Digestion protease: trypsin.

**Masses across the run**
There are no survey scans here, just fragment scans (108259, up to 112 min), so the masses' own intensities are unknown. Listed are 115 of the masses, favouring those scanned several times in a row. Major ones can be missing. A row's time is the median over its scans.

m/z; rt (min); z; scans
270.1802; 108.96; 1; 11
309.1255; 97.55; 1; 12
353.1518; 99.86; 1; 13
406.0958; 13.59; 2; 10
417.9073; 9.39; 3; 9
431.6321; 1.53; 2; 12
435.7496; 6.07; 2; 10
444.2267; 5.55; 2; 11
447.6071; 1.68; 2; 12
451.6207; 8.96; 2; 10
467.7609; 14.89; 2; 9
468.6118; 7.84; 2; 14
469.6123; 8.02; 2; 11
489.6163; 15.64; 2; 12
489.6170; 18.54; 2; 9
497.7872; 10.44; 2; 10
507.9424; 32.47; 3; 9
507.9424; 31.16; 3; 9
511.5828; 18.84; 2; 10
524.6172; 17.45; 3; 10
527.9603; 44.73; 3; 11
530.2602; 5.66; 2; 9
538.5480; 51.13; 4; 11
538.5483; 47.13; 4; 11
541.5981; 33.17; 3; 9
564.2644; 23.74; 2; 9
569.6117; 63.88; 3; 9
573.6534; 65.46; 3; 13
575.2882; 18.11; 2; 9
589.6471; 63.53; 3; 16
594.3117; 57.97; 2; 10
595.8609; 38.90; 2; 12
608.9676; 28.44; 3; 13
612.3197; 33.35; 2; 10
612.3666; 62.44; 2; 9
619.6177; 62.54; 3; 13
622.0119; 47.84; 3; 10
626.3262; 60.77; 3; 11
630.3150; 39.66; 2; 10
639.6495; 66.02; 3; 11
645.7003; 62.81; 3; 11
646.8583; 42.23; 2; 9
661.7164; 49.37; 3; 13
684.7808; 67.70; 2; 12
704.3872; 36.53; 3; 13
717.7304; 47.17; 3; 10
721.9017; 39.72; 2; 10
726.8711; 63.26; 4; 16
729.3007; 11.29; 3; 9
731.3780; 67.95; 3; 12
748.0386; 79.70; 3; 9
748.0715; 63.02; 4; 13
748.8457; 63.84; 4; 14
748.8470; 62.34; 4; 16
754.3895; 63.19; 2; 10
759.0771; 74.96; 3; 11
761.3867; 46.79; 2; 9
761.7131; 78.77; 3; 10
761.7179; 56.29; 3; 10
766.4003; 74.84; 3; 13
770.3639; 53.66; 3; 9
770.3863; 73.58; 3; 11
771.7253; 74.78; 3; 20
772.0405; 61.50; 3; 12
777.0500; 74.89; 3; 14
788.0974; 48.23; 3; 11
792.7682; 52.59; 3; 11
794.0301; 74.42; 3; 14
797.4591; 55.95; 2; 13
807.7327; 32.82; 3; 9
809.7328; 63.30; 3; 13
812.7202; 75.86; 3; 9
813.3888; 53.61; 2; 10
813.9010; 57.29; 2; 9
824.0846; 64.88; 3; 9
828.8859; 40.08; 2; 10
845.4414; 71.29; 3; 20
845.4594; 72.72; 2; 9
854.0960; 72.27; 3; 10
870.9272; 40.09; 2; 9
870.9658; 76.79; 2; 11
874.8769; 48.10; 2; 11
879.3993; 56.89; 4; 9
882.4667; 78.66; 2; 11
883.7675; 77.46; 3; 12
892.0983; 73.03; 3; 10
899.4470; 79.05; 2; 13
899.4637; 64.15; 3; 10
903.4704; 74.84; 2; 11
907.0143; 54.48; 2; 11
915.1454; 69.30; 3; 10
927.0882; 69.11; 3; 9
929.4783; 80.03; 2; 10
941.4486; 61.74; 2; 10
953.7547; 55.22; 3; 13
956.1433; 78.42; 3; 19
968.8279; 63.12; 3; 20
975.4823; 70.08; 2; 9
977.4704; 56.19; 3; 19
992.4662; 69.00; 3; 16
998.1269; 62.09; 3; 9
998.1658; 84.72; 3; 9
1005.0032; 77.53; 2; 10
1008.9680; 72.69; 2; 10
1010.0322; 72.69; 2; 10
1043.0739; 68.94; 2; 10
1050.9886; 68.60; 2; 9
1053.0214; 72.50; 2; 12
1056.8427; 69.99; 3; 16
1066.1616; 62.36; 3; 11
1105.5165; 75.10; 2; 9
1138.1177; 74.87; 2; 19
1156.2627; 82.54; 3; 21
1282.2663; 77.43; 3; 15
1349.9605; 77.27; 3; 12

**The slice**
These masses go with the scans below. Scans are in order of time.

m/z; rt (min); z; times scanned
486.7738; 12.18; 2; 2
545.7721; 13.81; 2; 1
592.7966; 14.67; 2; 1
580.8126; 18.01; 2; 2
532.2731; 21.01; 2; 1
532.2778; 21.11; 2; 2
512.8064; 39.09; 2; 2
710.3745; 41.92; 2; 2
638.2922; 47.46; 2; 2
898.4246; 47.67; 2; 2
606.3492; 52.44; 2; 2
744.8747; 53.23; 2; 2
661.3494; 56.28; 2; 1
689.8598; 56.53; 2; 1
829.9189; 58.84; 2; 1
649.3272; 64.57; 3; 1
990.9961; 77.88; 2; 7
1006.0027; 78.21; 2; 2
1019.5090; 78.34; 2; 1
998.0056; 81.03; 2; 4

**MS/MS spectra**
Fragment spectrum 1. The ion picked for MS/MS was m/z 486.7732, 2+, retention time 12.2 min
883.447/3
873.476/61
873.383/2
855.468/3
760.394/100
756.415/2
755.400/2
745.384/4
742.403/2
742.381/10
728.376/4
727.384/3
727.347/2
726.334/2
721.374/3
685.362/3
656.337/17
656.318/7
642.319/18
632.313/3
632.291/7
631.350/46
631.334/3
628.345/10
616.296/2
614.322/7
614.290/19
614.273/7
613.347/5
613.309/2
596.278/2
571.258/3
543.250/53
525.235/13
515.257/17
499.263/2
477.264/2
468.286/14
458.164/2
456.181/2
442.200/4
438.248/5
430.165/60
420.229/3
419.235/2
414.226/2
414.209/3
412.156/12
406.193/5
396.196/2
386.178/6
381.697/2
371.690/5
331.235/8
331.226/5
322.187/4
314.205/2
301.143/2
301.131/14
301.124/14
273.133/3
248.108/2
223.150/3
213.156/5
Interpretation: VLEYHIAK
Probability: 99%
Peak annotations:
- 760.394: y6
- 873.476: y7
- 430.165: internal EYH
- 543.250: internal LEYH
- 631.350: y5
- 642.319: b5
- 468.286: y4
- 412.156: internal EYH-H2O
- 742.381: y6-H2O
- 331.235: y3
- 614.322: y5-NH3
- 406.193: internal LEY
- 371.690: y6-H2O^2+
- 213.156: b2
- 322.187: internal HIA
- 414.209: internal YHI
- 855.468: y7-H2O
- 314.205: a3
- 755.400: b6

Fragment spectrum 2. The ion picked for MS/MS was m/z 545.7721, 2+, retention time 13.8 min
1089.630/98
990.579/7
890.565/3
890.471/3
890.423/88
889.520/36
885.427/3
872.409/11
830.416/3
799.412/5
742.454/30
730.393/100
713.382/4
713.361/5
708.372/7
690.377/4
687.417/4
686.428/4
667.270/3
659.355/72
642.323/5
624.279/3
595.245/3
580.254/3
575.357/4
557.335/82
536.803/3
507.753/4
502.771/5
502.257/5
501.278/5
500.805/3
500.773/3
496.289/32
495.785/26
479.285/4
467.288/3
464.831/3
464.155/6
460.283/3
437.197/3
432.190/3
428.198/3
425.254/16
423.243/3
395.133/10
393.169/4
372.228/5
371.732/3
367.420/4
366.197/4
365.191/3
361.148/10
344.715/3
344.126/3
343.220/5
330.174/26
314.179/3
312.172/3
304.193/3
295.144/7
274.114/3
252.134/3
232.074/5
Interpretation: SLC[+57.0215]AYAIHR
Probability: 99%
Peak annotations:
- 730.393: y6
- 890.423: y7
- 659.355: y5
- 496.289: y4
- 425.254: y3
- 395.133: internal C[+57.0215]AY
- 361.148: b3
- 295.144: y2-NH3
- 642.323: y5-NH3
- 502.257: y8^2+
- 713.382: y6-NH3
- 312.172: y2
- 432.190: b4
- 595.245: b5
- 437.197: y7-NH3^2+

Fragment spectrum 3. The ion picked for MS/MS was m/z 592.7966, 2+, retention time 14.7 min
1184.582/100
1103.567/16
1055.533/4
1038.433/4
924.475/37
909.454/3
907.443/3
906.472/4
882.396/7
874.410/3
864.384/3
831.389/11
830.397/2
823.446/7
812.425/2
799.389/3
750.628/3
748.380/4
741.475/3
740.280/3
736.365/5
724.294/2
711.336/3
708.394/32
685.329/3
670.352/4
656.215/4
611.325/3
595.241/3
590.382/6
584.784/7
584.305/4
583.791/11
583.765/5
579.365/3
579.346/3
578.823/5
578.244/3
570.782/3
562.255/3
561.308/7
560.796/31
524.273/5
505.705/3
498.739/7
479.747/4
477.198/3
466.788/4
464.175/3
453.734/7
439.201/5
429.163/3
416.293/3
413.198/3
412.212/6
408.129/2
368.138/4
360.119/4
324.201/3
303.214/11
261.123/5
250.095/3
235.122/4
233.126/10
Interpretation: M[+15.9949]LTDEYIKR
Probability: 99%
Peak annotations:
- 924.475: y7
- 708.394: y5
- 583.791: parent-H2O^2+
- 303.214: y2
- 233.126: a2
- 882.396: b7
- 823.446: y6
- 453.734: y7-H2O^2+
- 412.212: y6^2+
- 261.123: b2
- 906.472: y7-H2O
- 579.365: y4
- 416.293: y3
- 477.198: b4
- 413.198: b4-CH4SO
- 864.384: b7-H2O
- 907.443: y7-NH3

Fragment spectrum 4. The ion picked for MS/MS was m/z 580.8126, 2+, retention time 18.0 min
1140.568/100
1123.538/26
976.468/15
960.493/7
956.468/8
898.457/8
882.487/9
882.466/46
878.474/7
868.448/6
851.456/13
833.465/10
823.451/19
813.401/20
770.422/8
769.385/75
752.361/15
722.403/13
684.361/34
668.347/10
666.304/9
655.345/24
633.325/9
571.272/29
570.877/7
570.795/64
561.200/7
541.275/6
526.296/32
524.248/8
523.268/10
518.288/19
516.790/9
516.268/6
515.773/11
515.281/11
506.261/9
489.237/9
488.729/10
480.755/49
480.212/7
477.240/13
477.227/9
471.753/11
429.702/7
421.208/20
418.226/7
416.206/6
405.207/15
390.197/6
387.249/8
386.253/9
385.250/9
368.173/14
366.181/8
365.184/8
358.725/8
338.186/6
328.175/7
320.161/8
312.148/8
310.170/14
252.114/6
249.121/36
Interpretation: TVHTGLLEYK
Probability: 90%
Peak annotations:
- 480.755: y8^2+
- 421.208: y3-H2O
- 823.451: y7
- 310.170: y2
- 851.456: b8
- 722.403: y6
- 471.753: y8-H2O^2+
- 960.493: y8
- 338.186: b3

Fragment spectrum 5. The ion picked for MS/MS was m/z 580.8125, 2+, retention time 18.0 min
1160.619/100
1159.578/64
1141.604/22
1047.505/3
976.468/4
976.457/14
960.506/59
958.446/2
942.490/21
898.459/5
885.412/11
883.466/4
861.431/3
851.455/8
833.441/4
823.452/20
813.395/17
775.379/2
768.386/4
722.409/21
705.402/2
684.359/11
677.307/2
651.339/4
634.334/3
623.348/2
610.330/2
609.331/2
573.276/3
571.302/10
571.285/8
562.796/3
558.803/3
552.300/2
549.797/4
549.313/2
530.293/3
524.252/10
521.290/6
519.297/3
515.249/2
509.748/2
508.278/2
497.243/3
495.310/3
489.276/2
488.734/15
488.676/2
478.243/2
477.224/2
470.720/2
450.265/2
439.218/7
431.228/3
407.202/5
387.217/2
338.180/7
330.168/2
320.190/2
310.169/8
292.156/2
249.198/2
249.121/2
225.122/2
The same precursor as scan 4 and at about the same time. Recurring here: that scan's b3, b8, y7 and y8.
Interpretation: TVHTGLLEYK
Probability: 99%
Peak annotations:
- 1160.619: parent
- 960.506: y8
- 722.409: b7
- 942.490: y8-H2O
- 823.452: y7
- 851.455: b8
- 338.180: b3
- 439.218: y3
- 521.290: y9-H2O^2+
- 833.441: b8-H2O
- 530.293: y9^2+
- 478.243: b5-H2O
- 609.331: b6
- 552.300: y4

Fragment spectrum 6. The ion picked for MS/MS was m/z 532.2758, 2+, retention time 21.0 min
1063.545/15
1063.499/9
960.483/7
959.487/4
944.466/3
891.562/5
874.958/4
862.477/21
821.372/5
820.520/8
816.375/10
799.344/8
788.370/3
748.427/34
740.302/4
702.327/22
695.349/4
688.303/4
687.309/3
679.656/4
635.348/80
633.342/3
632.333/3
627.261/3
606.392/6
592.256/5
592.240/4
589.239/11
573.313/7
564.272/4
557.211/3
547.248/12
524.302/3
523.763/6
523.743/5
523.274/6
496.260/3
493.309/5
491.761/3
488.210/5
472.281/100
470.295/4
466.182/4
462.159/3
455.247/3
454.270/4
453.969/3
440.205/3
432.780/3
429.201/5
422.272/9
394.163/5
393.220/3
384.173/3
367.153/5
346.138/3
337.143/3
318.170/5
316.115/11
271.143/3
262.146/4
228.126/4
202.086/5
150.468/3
Interpretation: NSNIYPLSR
Probability: 98%
Peak annotations:
- 472.281: y4
- 635.348: y5
- 748.427: y6
- 862.477: y7
- 1063.545: parent
- 523.763: parent-NH3^2+
- 523.274: parent-H2O^2+
- 318.170: y5^2+
- 429.201: b4
- 592.256: b5
- 202.086: b2
- 262.146: y2
- 564.272: a5
- 454.270: y4-H2O

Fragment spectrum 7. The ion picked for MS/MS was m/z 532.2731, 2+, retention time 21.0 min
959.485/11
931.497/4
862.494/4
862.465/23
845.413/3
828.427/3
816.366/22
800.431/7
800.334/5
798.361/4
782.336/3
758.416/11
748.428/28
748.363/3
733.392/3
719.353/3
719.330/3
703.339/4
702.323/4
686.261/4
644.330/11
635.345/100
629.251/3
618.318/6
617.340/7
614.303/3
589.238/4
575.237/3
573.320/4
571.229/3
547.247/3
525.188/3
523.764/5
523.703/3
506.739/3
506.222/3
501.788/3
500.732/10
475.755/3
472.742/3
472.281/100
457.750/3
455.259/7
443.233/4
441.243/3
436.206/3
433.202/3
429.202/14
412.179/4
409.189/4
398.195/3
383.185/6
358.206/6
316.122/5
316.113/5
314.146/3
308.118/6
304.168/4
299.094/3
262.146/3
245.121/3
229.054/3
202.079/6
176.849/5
Same precursor as scan 6 and at about the same time. Shared peaks include scan 6's b4, y2, y4, y5, y6 and y7.
Interpretation: NSNIYPLSR
Probability: 99%
Peak annotations:
- 635.345: y5
- 472.281: y4
- 748.428: y6
- 862.465: y7
- 429.202: b4
- 617.340: y5-H2O
- 455.259: y4-NH3
- 618.318: y5-NH3
- 202.079: b2
- 358.206: y3-NH3
- 523.764: parent-NH3^2+
- 316.122: b3
- 412.179: b4-NH3
- 931.497: y8-H2O
- 262.146: y2
- 299.094: b3-NH3
- 575.237: b5-NH3
- 245.121: y2-NH3

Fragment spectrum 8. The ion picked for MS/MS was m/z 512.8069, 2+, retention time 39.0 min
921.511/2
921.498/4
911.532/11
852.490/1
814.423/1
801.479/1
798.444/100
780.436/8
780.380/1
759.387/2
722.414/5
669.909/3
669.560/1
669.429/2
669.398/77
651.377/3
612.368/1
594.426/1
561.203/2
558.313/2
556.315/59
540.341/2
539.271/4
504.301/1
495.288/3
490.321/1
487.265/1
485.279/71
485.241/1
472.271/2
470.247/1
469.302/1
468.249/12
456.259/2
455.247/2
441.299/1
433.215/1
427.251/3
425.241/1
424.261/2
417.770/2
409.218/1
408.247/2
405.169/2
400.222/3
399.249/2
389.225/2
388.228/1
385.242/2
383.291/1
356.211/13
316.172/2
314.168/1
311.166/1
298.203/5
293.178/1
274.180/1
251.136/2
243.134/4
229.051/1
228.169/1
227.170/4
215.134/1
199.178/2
Interpretation: LLELAPNVR
Probability: 99%
Peak annotations:
- 798.444: y7
- 669.398: y6
- 485.279: y4
- 556.315: y5
- 356.211: b3
- 468.249: y4-NH3
- 911.532: y8
- 780.436: y7-H2O
- 243.134: internal LE
- 427.251: internal LELA
- 540.341: b5
- 199.178: a2
- 314.168: internal ELA
- 504.301: parent-NH3^2+
- 469.302: b4
- 388.228: y3

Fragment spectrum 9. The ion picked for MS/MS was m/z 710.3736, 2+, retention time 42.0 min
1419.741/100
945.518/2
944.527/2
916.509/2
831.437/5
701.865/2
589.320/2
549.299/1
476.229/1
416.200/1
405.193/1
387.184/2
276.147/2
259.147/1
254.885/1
Interpretation: ATRM[+15.9949]LEIIEEAK
Probability: 80%
Peak annotations:
- 831.437: b7
- 701.865: parent-NH3^2+
- 944.527: b8
- 589.320: b5
- 476.229: b4

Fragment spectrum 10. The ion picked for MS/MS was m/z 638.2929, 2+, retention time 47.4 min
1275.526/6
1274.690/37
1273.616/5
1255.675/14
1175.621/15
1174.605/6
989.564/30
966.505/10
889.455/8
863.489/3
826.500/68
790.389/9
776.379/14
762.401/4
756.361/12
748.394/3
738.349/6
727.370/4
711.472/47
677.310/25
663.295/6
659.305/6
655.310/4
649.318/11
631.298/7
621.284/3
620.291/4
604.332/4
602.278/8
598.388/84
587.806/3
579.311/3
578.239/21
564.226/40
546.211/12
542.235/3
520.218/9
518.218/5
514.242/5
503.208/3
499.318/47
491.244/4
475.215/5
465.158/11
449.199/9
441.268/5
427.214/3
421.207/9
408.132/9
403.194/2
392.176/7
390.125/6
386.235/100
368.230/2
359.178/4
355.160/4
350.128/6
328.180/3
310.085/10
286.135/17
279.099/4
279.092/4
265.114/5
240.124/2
Interpretation: AFEHGITPIMC[+57.0215]
Probability: 60%
Peak annotations:
- 756.361: b7
- 966.505: b9
- 310.085: y2
- 520.218: y4
- 738.349: b7-H2O
- 514.242: a5
- 655.310: b6
- 621.284: y5
- 542.235: b5
- 427.214: b8^2+

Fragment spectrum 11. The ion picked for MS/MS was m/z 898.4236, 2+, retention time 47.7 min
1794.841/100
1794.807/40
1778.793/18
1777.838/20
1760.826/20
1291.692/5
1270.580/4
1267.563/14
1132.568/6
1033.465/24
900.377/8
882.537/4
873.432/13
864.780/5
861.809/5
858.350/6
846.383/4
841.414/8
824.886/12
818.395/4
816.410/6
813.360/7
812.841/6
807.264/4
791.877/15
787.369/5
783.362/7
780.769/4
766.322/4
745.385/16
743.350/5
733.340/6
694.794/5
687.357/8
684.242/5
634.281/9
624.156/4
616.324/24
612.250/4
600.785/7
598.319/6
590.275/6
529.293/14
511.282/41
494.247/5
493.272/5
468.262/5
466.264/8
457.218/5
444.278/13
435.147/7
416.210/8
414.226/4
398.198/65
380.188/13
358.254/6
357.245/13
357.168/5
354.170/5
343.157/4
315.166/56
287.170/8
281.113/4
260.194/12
Interpretation: NVTTISFC[+57.0215]GEENSPLK
Probability: 99%
Peak annotations:
- 398.198: b4-H2O
- 315.166: b3
- 511.282: b5-H2O
- 1033.465: y9
- 616.324: b6
- 745.385: b7-H2O
- 791.877: y14^2+
- 529.293: b5
- 1267.563: y11
- 444.278: y4
- 357.245: y3
- 873.432: y8
- 260.194: y2
- 634.281: y11^2+
- 416.210: b4
- 287.170: a3
- 687.357: y6
- 841.414: y15^2+
- 783.362: y14-NH3^2+
- 598.319: b6-H2O
- 816.410: y7

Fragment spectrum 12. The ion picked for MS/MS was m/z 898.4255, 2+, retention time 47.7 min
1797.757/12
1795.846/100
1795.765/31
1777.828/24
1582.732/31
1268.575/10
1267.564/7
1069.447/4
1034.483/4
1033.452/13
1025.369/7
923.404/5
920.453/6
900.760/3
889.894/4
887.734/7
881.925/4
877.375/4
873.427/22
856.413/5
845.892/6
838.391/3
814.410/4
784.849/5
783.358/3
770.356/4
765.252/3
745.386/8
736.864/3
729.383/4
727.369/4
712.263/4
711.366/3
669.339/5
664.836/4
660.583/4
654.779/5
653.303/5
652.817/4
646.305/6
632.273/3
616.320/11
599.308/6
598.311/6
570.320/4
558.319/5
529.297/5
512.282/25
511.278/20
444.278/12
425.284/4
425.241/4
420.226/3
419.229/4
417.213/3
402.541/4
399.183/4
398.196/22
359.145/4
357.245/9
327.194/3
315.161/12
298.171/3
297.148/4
Same precursor as scan 11 and at about the same time. Shared peaks include that scan's b3, b5, b6, y3, y4, y8, y9 and y11.
Interpretation: NVTTISFC[+57.0215]GEENSPLK
Probability: 99%
Peak annotations:
- 1795.846: parent
- 1582.732: y14
- 398.196: b4-H2O
- 873.427: y8
- 511.278: b5-H2O
- 1033.452: y9
- 315.161: b3
- 444.278: y4
- 616.320: b6
- 1268.575: y11 isotope
- 357.245: y3
- 745.386: b7-H2O
- 1267.564: y11
- 599.308: b6-NH3
- 598.311: b6-H2O
- 558.319: y5
- 529.297: b5
- 669.339: y6-H2O
- 856.413: y8-NH3
- 923.404: b8
- 297.148: b3-H2O
- 399.183: b4-NH3
- 889.894: parent-NH3^2+
- 783.358: y14-NH3^2+
- 298.171: internal SPL

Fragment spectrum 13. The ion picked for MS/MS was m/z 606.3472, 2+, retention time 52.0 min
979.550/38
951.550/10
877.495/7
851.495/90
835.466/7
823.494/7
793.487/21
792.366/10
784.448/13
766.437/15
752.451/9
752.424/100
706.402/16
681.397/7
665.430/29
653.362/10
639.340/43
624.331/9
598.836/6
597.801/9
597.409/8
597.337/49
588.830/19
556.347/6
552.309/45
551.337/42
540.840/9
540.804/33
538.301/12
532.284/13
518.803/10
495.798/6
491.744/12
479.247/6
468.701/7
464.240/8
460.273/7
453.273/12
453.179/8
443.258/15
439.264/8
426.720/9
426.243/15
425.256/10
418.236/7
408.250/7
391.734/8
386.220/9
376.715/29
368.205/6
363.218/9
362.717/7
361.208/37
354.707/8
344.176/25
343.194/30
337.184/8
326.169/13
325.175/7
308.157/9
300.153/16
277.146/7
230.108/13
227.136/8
Interpretation: DALKPNLVQTL
Probability: 75%
Close rivals: DAIKPNLVQTI [25%]
Peak annotations for the leading candidate:
- 752.424: b7
- 851.495: b8
- 597.337: parent-H2O^2+
- 552.309: internal PNLVQ
- 639.340: b6
- 979.550: b9
- 361.208: y3
- 540.804: b10^2+
- 343.194: y3-H2O
- 376.715: b7^2+
- 344.176: y3-NH3
- 300.153: b3
- 766.437: y7-H2O
- 784.448: y7
- 532.284: b10-NH3^2+
- 951.550: a9
- 823.494: a8
- 460.273: y4
- 368.205: b7-NH3^2+

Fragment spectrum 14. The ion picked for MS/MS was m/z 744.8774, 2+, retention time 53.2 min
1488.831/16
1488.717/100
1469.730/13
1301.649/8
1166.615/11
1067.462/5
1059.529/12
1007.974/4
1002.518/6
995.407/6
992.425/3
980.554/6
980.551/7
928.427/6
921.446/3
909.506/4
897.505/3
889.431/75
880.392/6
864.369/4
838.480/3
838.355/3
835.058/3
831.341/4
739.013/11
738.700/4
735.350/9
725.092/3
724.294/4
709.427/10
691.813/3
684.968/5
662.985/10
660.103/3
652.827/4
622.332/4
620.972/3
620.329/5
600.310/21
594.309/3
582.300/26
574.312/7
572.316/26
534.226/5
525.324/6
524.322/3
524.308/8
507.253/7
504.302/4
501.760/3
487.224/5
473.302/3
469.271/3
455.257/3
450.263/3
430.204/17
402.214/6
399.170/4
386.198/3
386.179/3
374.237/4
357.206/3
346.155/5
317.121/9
Interpretation: GMGALGLPGDLSSASR
Probability: 90%
Peak annotations:
- 889.431: y9
- 582.300: b7-H2O
- 572.316: a7
- 600.310: b7
- 430.204: b5
- 1059.529: y11
- 317.121: b4
- 735.350: y7
- 507.253: y5
- 402.214: y4-H2O
- 1002.518: y10
- 487.224: b6
- 620.329: y6
- 622.332: y13^2+
- 501.760: y10^2+

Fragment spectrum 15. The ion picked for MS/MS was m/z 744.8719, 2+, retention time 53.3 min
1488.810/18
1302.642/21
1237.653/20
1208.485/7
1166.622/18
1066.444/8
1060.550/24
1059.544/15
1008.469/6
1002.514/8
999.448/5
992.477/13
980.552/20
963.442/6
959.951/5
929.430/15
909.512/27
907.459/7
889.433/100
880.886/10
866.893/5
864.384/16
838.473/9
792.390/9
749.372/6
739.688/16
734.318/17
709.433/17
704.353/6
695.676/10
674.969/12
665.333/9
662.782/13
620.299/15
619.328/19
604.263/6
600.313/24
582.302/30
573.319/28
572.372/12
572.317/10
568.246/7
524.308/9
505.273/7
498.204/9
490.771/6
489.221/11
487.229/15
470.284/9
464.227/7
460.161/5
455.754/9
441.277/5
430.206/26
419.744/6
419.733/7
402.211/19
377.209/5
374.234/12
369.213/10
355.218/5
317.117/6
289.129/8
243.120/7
The same precursor as scan 14 and at about the same time. Recurring here: that scan's b5, b6, b7, y9, y10 and y11.
Interpretation: GMGALGLPGDLSSASR
Probability: 90%
Peak annotations:
- 889.433: y9
- 582.302: b7-H2O
- 430.206: b5
- 600.313: b7
- 402.211: y4-H2O
- 1059.544: y11
- 487.229: b6
- 572.317: a7
- 792.390: y8
- 1002.514: y10

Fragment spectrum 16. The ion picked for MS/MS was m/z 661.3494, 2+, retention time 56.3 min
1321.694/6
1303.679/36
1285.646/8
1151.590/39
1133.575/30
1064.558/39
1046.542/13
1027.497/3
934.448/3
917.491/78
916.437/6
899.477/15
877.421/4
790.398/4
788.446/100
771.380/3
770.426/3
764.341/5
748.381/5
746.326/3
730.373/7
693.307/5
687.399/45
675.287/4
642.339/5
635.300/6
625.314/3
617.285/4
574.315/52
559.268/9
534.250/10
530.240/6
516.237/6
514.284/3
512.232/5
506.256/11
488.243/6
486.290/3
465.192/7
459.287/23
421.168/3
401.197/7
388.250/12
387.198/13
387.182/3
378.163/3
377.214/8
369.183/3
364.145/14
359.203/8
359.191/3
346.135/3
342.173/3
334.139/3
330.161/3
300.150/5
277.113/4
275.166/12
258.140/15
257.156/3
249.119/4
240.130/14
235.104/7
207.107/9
Interpretation: GLSFETLDAIQK
Probability: 99%
Peak annotations:
- 788.446: y7
- 917.491: y8
- 574.315: y5
- 687.399: y6
- 1064.558: y9
- 1151.590: y10
- 1133.575: y10-H2O
- 459.287: y4
- 258.140: b3
- 899.477: y8-H2O
- 240.130: b3-H2O
- 364.145: internal SFE
- 387.198: b4-H2O
- 1046.542: y9-H2O
- 275.166: y2
- 388.250: y3
- 506.256: a5
- 534.250: b5
- 465.192: internal SFET
- 235.104: internal SF
- 730.373: b7-H2O
- 401.197: internal TLDA
- 1321.694: parent
- 516.237: b5-H2O
- 635.300: b6
- 916.437: b9-H2O
- 748.381: b7
- 300.150: internal LDA
- 617.285: b6-H2O
- 330.161: internal TLD
- 378.163: internal FET
- 770.426: y7-H2O
- 346.135: internal SFE-H2O
- 934.448: b9

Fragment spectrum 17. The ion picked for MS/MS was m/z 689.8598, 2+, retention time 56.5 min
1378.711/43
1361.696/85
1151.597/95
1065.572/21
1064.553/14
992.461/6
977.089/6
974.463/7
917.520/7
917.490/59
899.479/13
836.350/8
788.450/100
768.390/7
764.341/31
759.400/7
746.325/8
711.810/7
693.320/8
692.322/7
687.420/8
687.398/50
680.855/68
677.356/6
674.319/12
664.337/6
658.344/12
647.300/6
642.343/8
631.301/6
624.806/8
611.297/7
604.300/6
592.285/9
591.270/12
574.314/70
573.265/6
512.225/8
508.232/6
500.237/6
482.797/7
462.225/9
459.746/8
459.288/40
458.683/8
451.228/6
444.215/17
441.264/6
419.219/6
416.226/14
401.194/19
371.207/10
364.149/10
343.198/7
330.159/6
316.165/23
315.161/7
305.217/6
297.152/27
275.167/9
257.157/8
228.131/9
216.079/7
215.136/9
Relative to scan 16, this peptide measures about 57.02 Da heavier. The peaks in common include that scan's y2, y4, y5, y6, y7, y8, y9 and y10. Moved by the same mass: that scan's b3 to 315.161, b5 to 591.270, b6 to 692.322.
Interpretation: [+57.0215]-GLSFETLDAIQK
Probability: 65%
Peak annotations:
- 788.450: y7
- 1151.597: y10
- 574.314: y5
- 680.855: parent-H2O^2+
- 917.490: y8
- 687.398: y6
- 1378.711: parent
- 459.288: y4
- 297.152: b3-H2O
- 444.215: b4-H2O
- 1064.553: y9
- 899.479: y8-H2O
- 674.319: b6-H2O
- 591.270: b5
- 364.149: internal SFE
- 228.131: b2
- 215.136: internal TL
- 275.167: y2
- 462.225: b4
- 257.157: y2-H2O
- 315.161: b3
- 692.322: b6
- 573.265: b5-H2O

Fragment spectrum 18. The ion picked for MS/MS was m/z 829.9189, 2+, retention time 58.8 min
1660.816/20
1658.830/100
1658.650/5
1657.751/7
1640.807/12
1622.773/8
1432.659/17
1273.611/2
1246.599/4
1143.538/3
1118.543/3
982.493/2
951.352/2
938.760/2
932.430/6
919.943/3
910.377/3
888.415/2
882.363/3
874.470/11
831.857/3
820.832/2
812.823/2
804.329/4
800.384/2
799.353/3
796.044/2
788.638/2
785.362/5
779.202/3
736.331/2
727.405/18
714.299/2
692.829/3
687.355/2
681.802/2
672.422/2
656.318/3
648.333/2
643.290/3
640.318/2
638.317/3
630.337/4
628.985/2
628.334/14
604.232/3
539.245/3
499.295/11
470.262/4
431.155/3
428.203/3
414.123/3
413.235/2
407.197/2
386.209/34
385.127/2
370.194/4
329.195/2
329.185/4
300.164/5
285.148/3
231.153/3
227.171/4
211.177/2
Interpretation: LIADGADEFVEIGPGR
Probability: 99%
Peak annotations:
- 1658.830: parent
- 386.209: y4
- 727.405: y7
- 1432.659: y14
- 628.334: y6
- 499.295: y5
- 874.470: y8
- 932.430: b9
- 785.362: b8
- 470.262: b5
- 1246.599: y12
- 227.171: b2
- 638.317: b7-H2O
- 1118.543: y10
- 656.318: b7
- 1273.611: b12
- 413.235: b4
- 329.195: y3

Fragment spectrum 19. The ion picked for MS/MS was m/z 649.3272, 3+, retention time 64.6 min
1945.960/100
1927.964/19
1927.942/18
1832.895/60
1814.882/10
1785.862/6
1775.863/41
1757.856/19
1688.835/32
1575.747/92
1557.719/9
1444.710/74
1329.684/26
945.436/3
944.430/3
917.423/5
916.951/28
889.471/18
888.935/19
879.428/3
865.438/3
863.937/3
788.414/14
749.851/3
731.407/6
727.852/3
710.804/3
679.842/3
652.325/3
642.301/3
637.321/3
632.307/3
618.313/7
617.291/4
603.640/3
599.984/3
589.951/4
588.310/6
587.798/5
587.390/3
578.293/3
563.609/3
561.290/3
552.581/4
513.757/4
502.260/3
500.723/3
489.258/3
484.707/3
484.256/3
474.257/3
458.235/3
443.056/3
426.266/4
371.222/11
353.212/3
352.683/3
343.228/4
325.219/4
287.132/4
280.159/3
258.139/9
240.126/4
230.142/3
Interpretation: LGSLMDGVFHTGLGSVAER
Probability: 99%
Peak annotations:
- 1945.960: parent
- 1575.747: y15
- 1444.710: y14
- 1832.895: y18
- 1775.863: y17
- 1688.835: y16
- 916.951: y18^2+
- 1329.684: y13
- 1757.856: y17-H2O
- 889.471: y9
- 788.414: y8
- 371.222: b4
- 1814.882: y18-H2O
- 258.139: b3
- 1557.719: y15-H2O
- 618.313: y6
- 731.407: y7
- 513.757: y10^2+
- 287.132: y2-NH3
- 617.291: b6
- 353.212: b4-H2O
- 474.257: y4
- 561.290: y5
- 484.256: b5-H2O
- 502.260: b5
- 879.428: y17-H2O^2+
- 578.293: y11-H2O^2+
- 727.852: b15-H2O^2+

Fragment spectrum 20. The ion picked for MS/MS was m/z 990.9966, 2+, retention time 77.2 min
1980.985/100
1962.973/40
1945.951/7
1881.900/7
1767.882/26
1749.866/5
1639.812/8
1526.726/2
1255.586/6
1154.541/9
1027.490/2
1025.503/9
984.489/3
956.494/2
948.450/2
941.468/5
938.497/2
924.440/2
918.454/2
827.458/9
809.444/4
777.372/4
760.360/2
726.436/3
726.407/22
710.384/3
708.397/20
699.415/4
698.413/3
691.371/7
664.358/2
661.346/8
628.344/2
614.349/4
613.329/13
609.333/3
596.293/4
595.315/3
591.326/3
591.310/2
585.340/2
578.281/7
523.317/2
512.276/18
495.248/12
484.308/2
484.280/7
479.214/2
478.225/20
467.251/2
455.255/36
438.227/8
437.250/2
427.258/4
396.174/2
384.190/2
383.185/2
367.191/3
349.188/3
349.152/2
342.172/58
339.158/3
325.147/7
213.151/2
Interpretation: VNQIGTLTETFDAIEMAK
Probability: 99%
Peak annotations:
- 1980.985: parent
- 342.172: b3
- 455.255: b4
- 1767.882: y16
- 726.407: b7
- 478.225: y4
- 708.397: b7-H2O
- 512.276: b5
- 613.329: b6
- 495.248: b5-NH3
- 1154.541: y10
- 827.458: b8
- 1025.503: y9
- 438.227: b4-NH3
- 1639.812: y15
- 325.147: b3-NH3
- 1881.900: y17
- 484.280: a5
- 1255.586: y11
- 941.468: y17^2+
- 1749.866: y16-H2O
- 777.372: y7
- 809.444: b8-H2O
- 596.293: b6-NH3
- 698.413: a7
- 595.315: b6-H2O
- 349.188: y3
- 956.494: b9
- 760.360: y7-NH3
- 1526.726: y14
- 924.440: y8
- 938.497: b9-H2O
- 437.250: b4-H2O
- 591.310: y5

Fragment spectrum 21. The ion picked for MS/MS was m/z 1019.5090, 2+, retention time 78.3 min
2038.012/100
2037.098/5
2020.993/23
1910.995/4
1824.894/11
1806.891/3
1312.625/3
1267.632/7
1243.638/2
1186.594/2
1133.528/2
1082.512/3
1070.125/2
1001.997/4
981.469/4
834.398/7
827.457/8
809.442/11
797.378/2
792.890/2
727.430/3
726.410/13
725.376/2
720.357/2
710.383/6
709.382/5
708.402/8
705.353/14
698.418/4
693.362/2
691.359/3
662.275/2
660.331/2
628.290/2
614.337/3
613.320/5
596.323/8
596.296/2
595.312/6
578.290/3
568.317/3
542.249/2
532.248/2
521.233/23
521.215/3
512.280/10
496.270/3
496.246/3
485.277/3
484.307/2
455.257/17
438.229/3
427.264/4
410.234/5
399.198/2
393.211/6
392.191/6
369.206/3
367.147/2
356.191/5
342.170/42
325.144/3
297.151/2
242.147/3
Interpretation: VNQIGTLTETFDAIEM[+57.0215]AK
Probability: 45%
Close rivals: VNQIGTLTETFDAIE[+57.0215]MAK [15%]; VNQIGTLTETFD[+57.0215]AIEMAK [10%]
Peak annotations for the leading candidate:
- 2038.012: parent
- 455.257: b4
- 726.410: b7
- 809.442: b8-H2O
- 1824.894: y16
- 512.280: b5
- 708.402: b7-H2O
- 827.457: b8
- 834.398: y7
- 595.312: b6-H2O
- 356.191: internal NQI
- 709.382: b7-NH3
- 698.418: a7
- 427.264: a4
- 981.469: y8
- 438.229: b4-NH3
- 1082.512: y9
- 1806.891: y16-H2O
- 596.296: b6-NH3
- 1186.594: b11-H2O

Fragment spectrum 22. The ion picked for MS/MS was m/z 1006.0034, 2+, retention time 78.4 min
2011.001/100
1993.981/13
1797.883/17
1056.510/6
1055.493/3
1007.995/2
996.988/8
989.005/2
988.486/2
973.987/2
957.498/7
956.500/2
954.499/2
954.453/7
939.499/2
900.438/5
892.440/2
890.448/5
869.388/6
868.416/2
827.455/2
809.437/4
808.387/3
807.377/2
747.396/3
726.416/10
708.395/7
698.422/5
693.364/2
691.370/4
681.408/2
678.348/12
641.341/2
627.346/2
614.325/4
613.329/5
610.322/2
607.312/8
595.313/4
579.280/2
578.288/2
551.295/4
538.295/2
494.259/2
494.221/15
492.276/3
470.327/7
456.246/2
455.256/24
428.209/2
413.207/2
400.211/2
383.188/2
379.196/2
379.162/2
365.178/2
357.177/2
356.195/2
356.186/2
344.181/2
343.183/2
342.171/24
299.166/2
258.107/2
Interpretation: unassigned

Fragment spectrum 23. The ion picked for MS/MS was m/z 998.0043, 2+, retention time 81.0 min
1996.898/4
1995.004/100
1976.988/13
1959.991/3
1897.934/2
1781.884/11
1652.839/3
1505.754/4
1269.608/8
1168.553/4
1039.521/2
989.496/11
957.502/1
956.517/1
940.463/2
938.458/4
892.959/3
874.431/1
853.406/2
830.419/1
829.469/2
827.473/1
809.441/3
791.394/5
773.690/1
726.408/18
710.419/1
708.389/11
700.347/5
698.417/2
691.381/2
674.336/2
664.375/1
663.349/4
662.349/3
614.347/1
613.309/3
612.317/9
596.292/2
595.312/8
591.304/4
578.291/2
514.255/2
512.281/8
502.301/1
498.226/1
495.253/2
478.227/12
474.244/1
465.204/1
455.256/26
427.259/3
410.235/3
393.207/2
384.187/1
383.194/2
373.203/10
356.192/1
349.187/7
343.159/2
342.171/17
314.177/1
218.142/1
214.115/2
Interpretation: unknown

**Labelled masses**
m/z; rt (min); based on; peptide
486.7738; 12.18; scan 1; VLEYHIAK
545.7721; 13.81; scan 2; SLC[+57.0215]AYAIHR
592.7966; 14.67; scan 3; M[+15.9949]LTDEYIKR
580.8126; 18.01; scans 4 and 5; TVHTGLLEYK
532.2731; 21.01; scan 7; NSNIYPLSR
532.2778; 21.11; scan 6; NSNIYPLSR
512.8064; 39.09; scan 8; LLELAPNVR
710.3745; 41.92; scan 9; ATRM[+15.9949]LEIIEEAK (uncertain)
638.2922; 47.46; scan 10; AFEHGITPIMC[+57.0215] (uncertain)
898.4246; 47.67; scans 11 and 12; NVTTISFC[+57.0215]GEENSPLK
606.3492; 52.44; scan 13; DALKPNLVQTL (I or L uncertain)
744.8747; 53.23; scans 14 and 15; GMGALGLPGDLSSASR
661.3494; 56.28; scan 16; GLSFETLDAIQK
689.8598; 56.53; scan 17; [+57.0215]-GLSFETLDAIQK (uncertain)
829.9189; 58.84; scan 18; LIADGADEFVEIGPGR
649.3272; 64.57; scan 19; LGSLMDGVFHTGLGSVAER
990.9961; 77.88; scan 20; VNQIGTLTETFDAIEMAK
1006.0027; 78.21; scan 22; unknown
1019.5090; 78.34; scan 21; VNQIGTLTETFDAIEM[+57.0215]AK (only a guess)
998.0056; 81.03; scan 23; unknown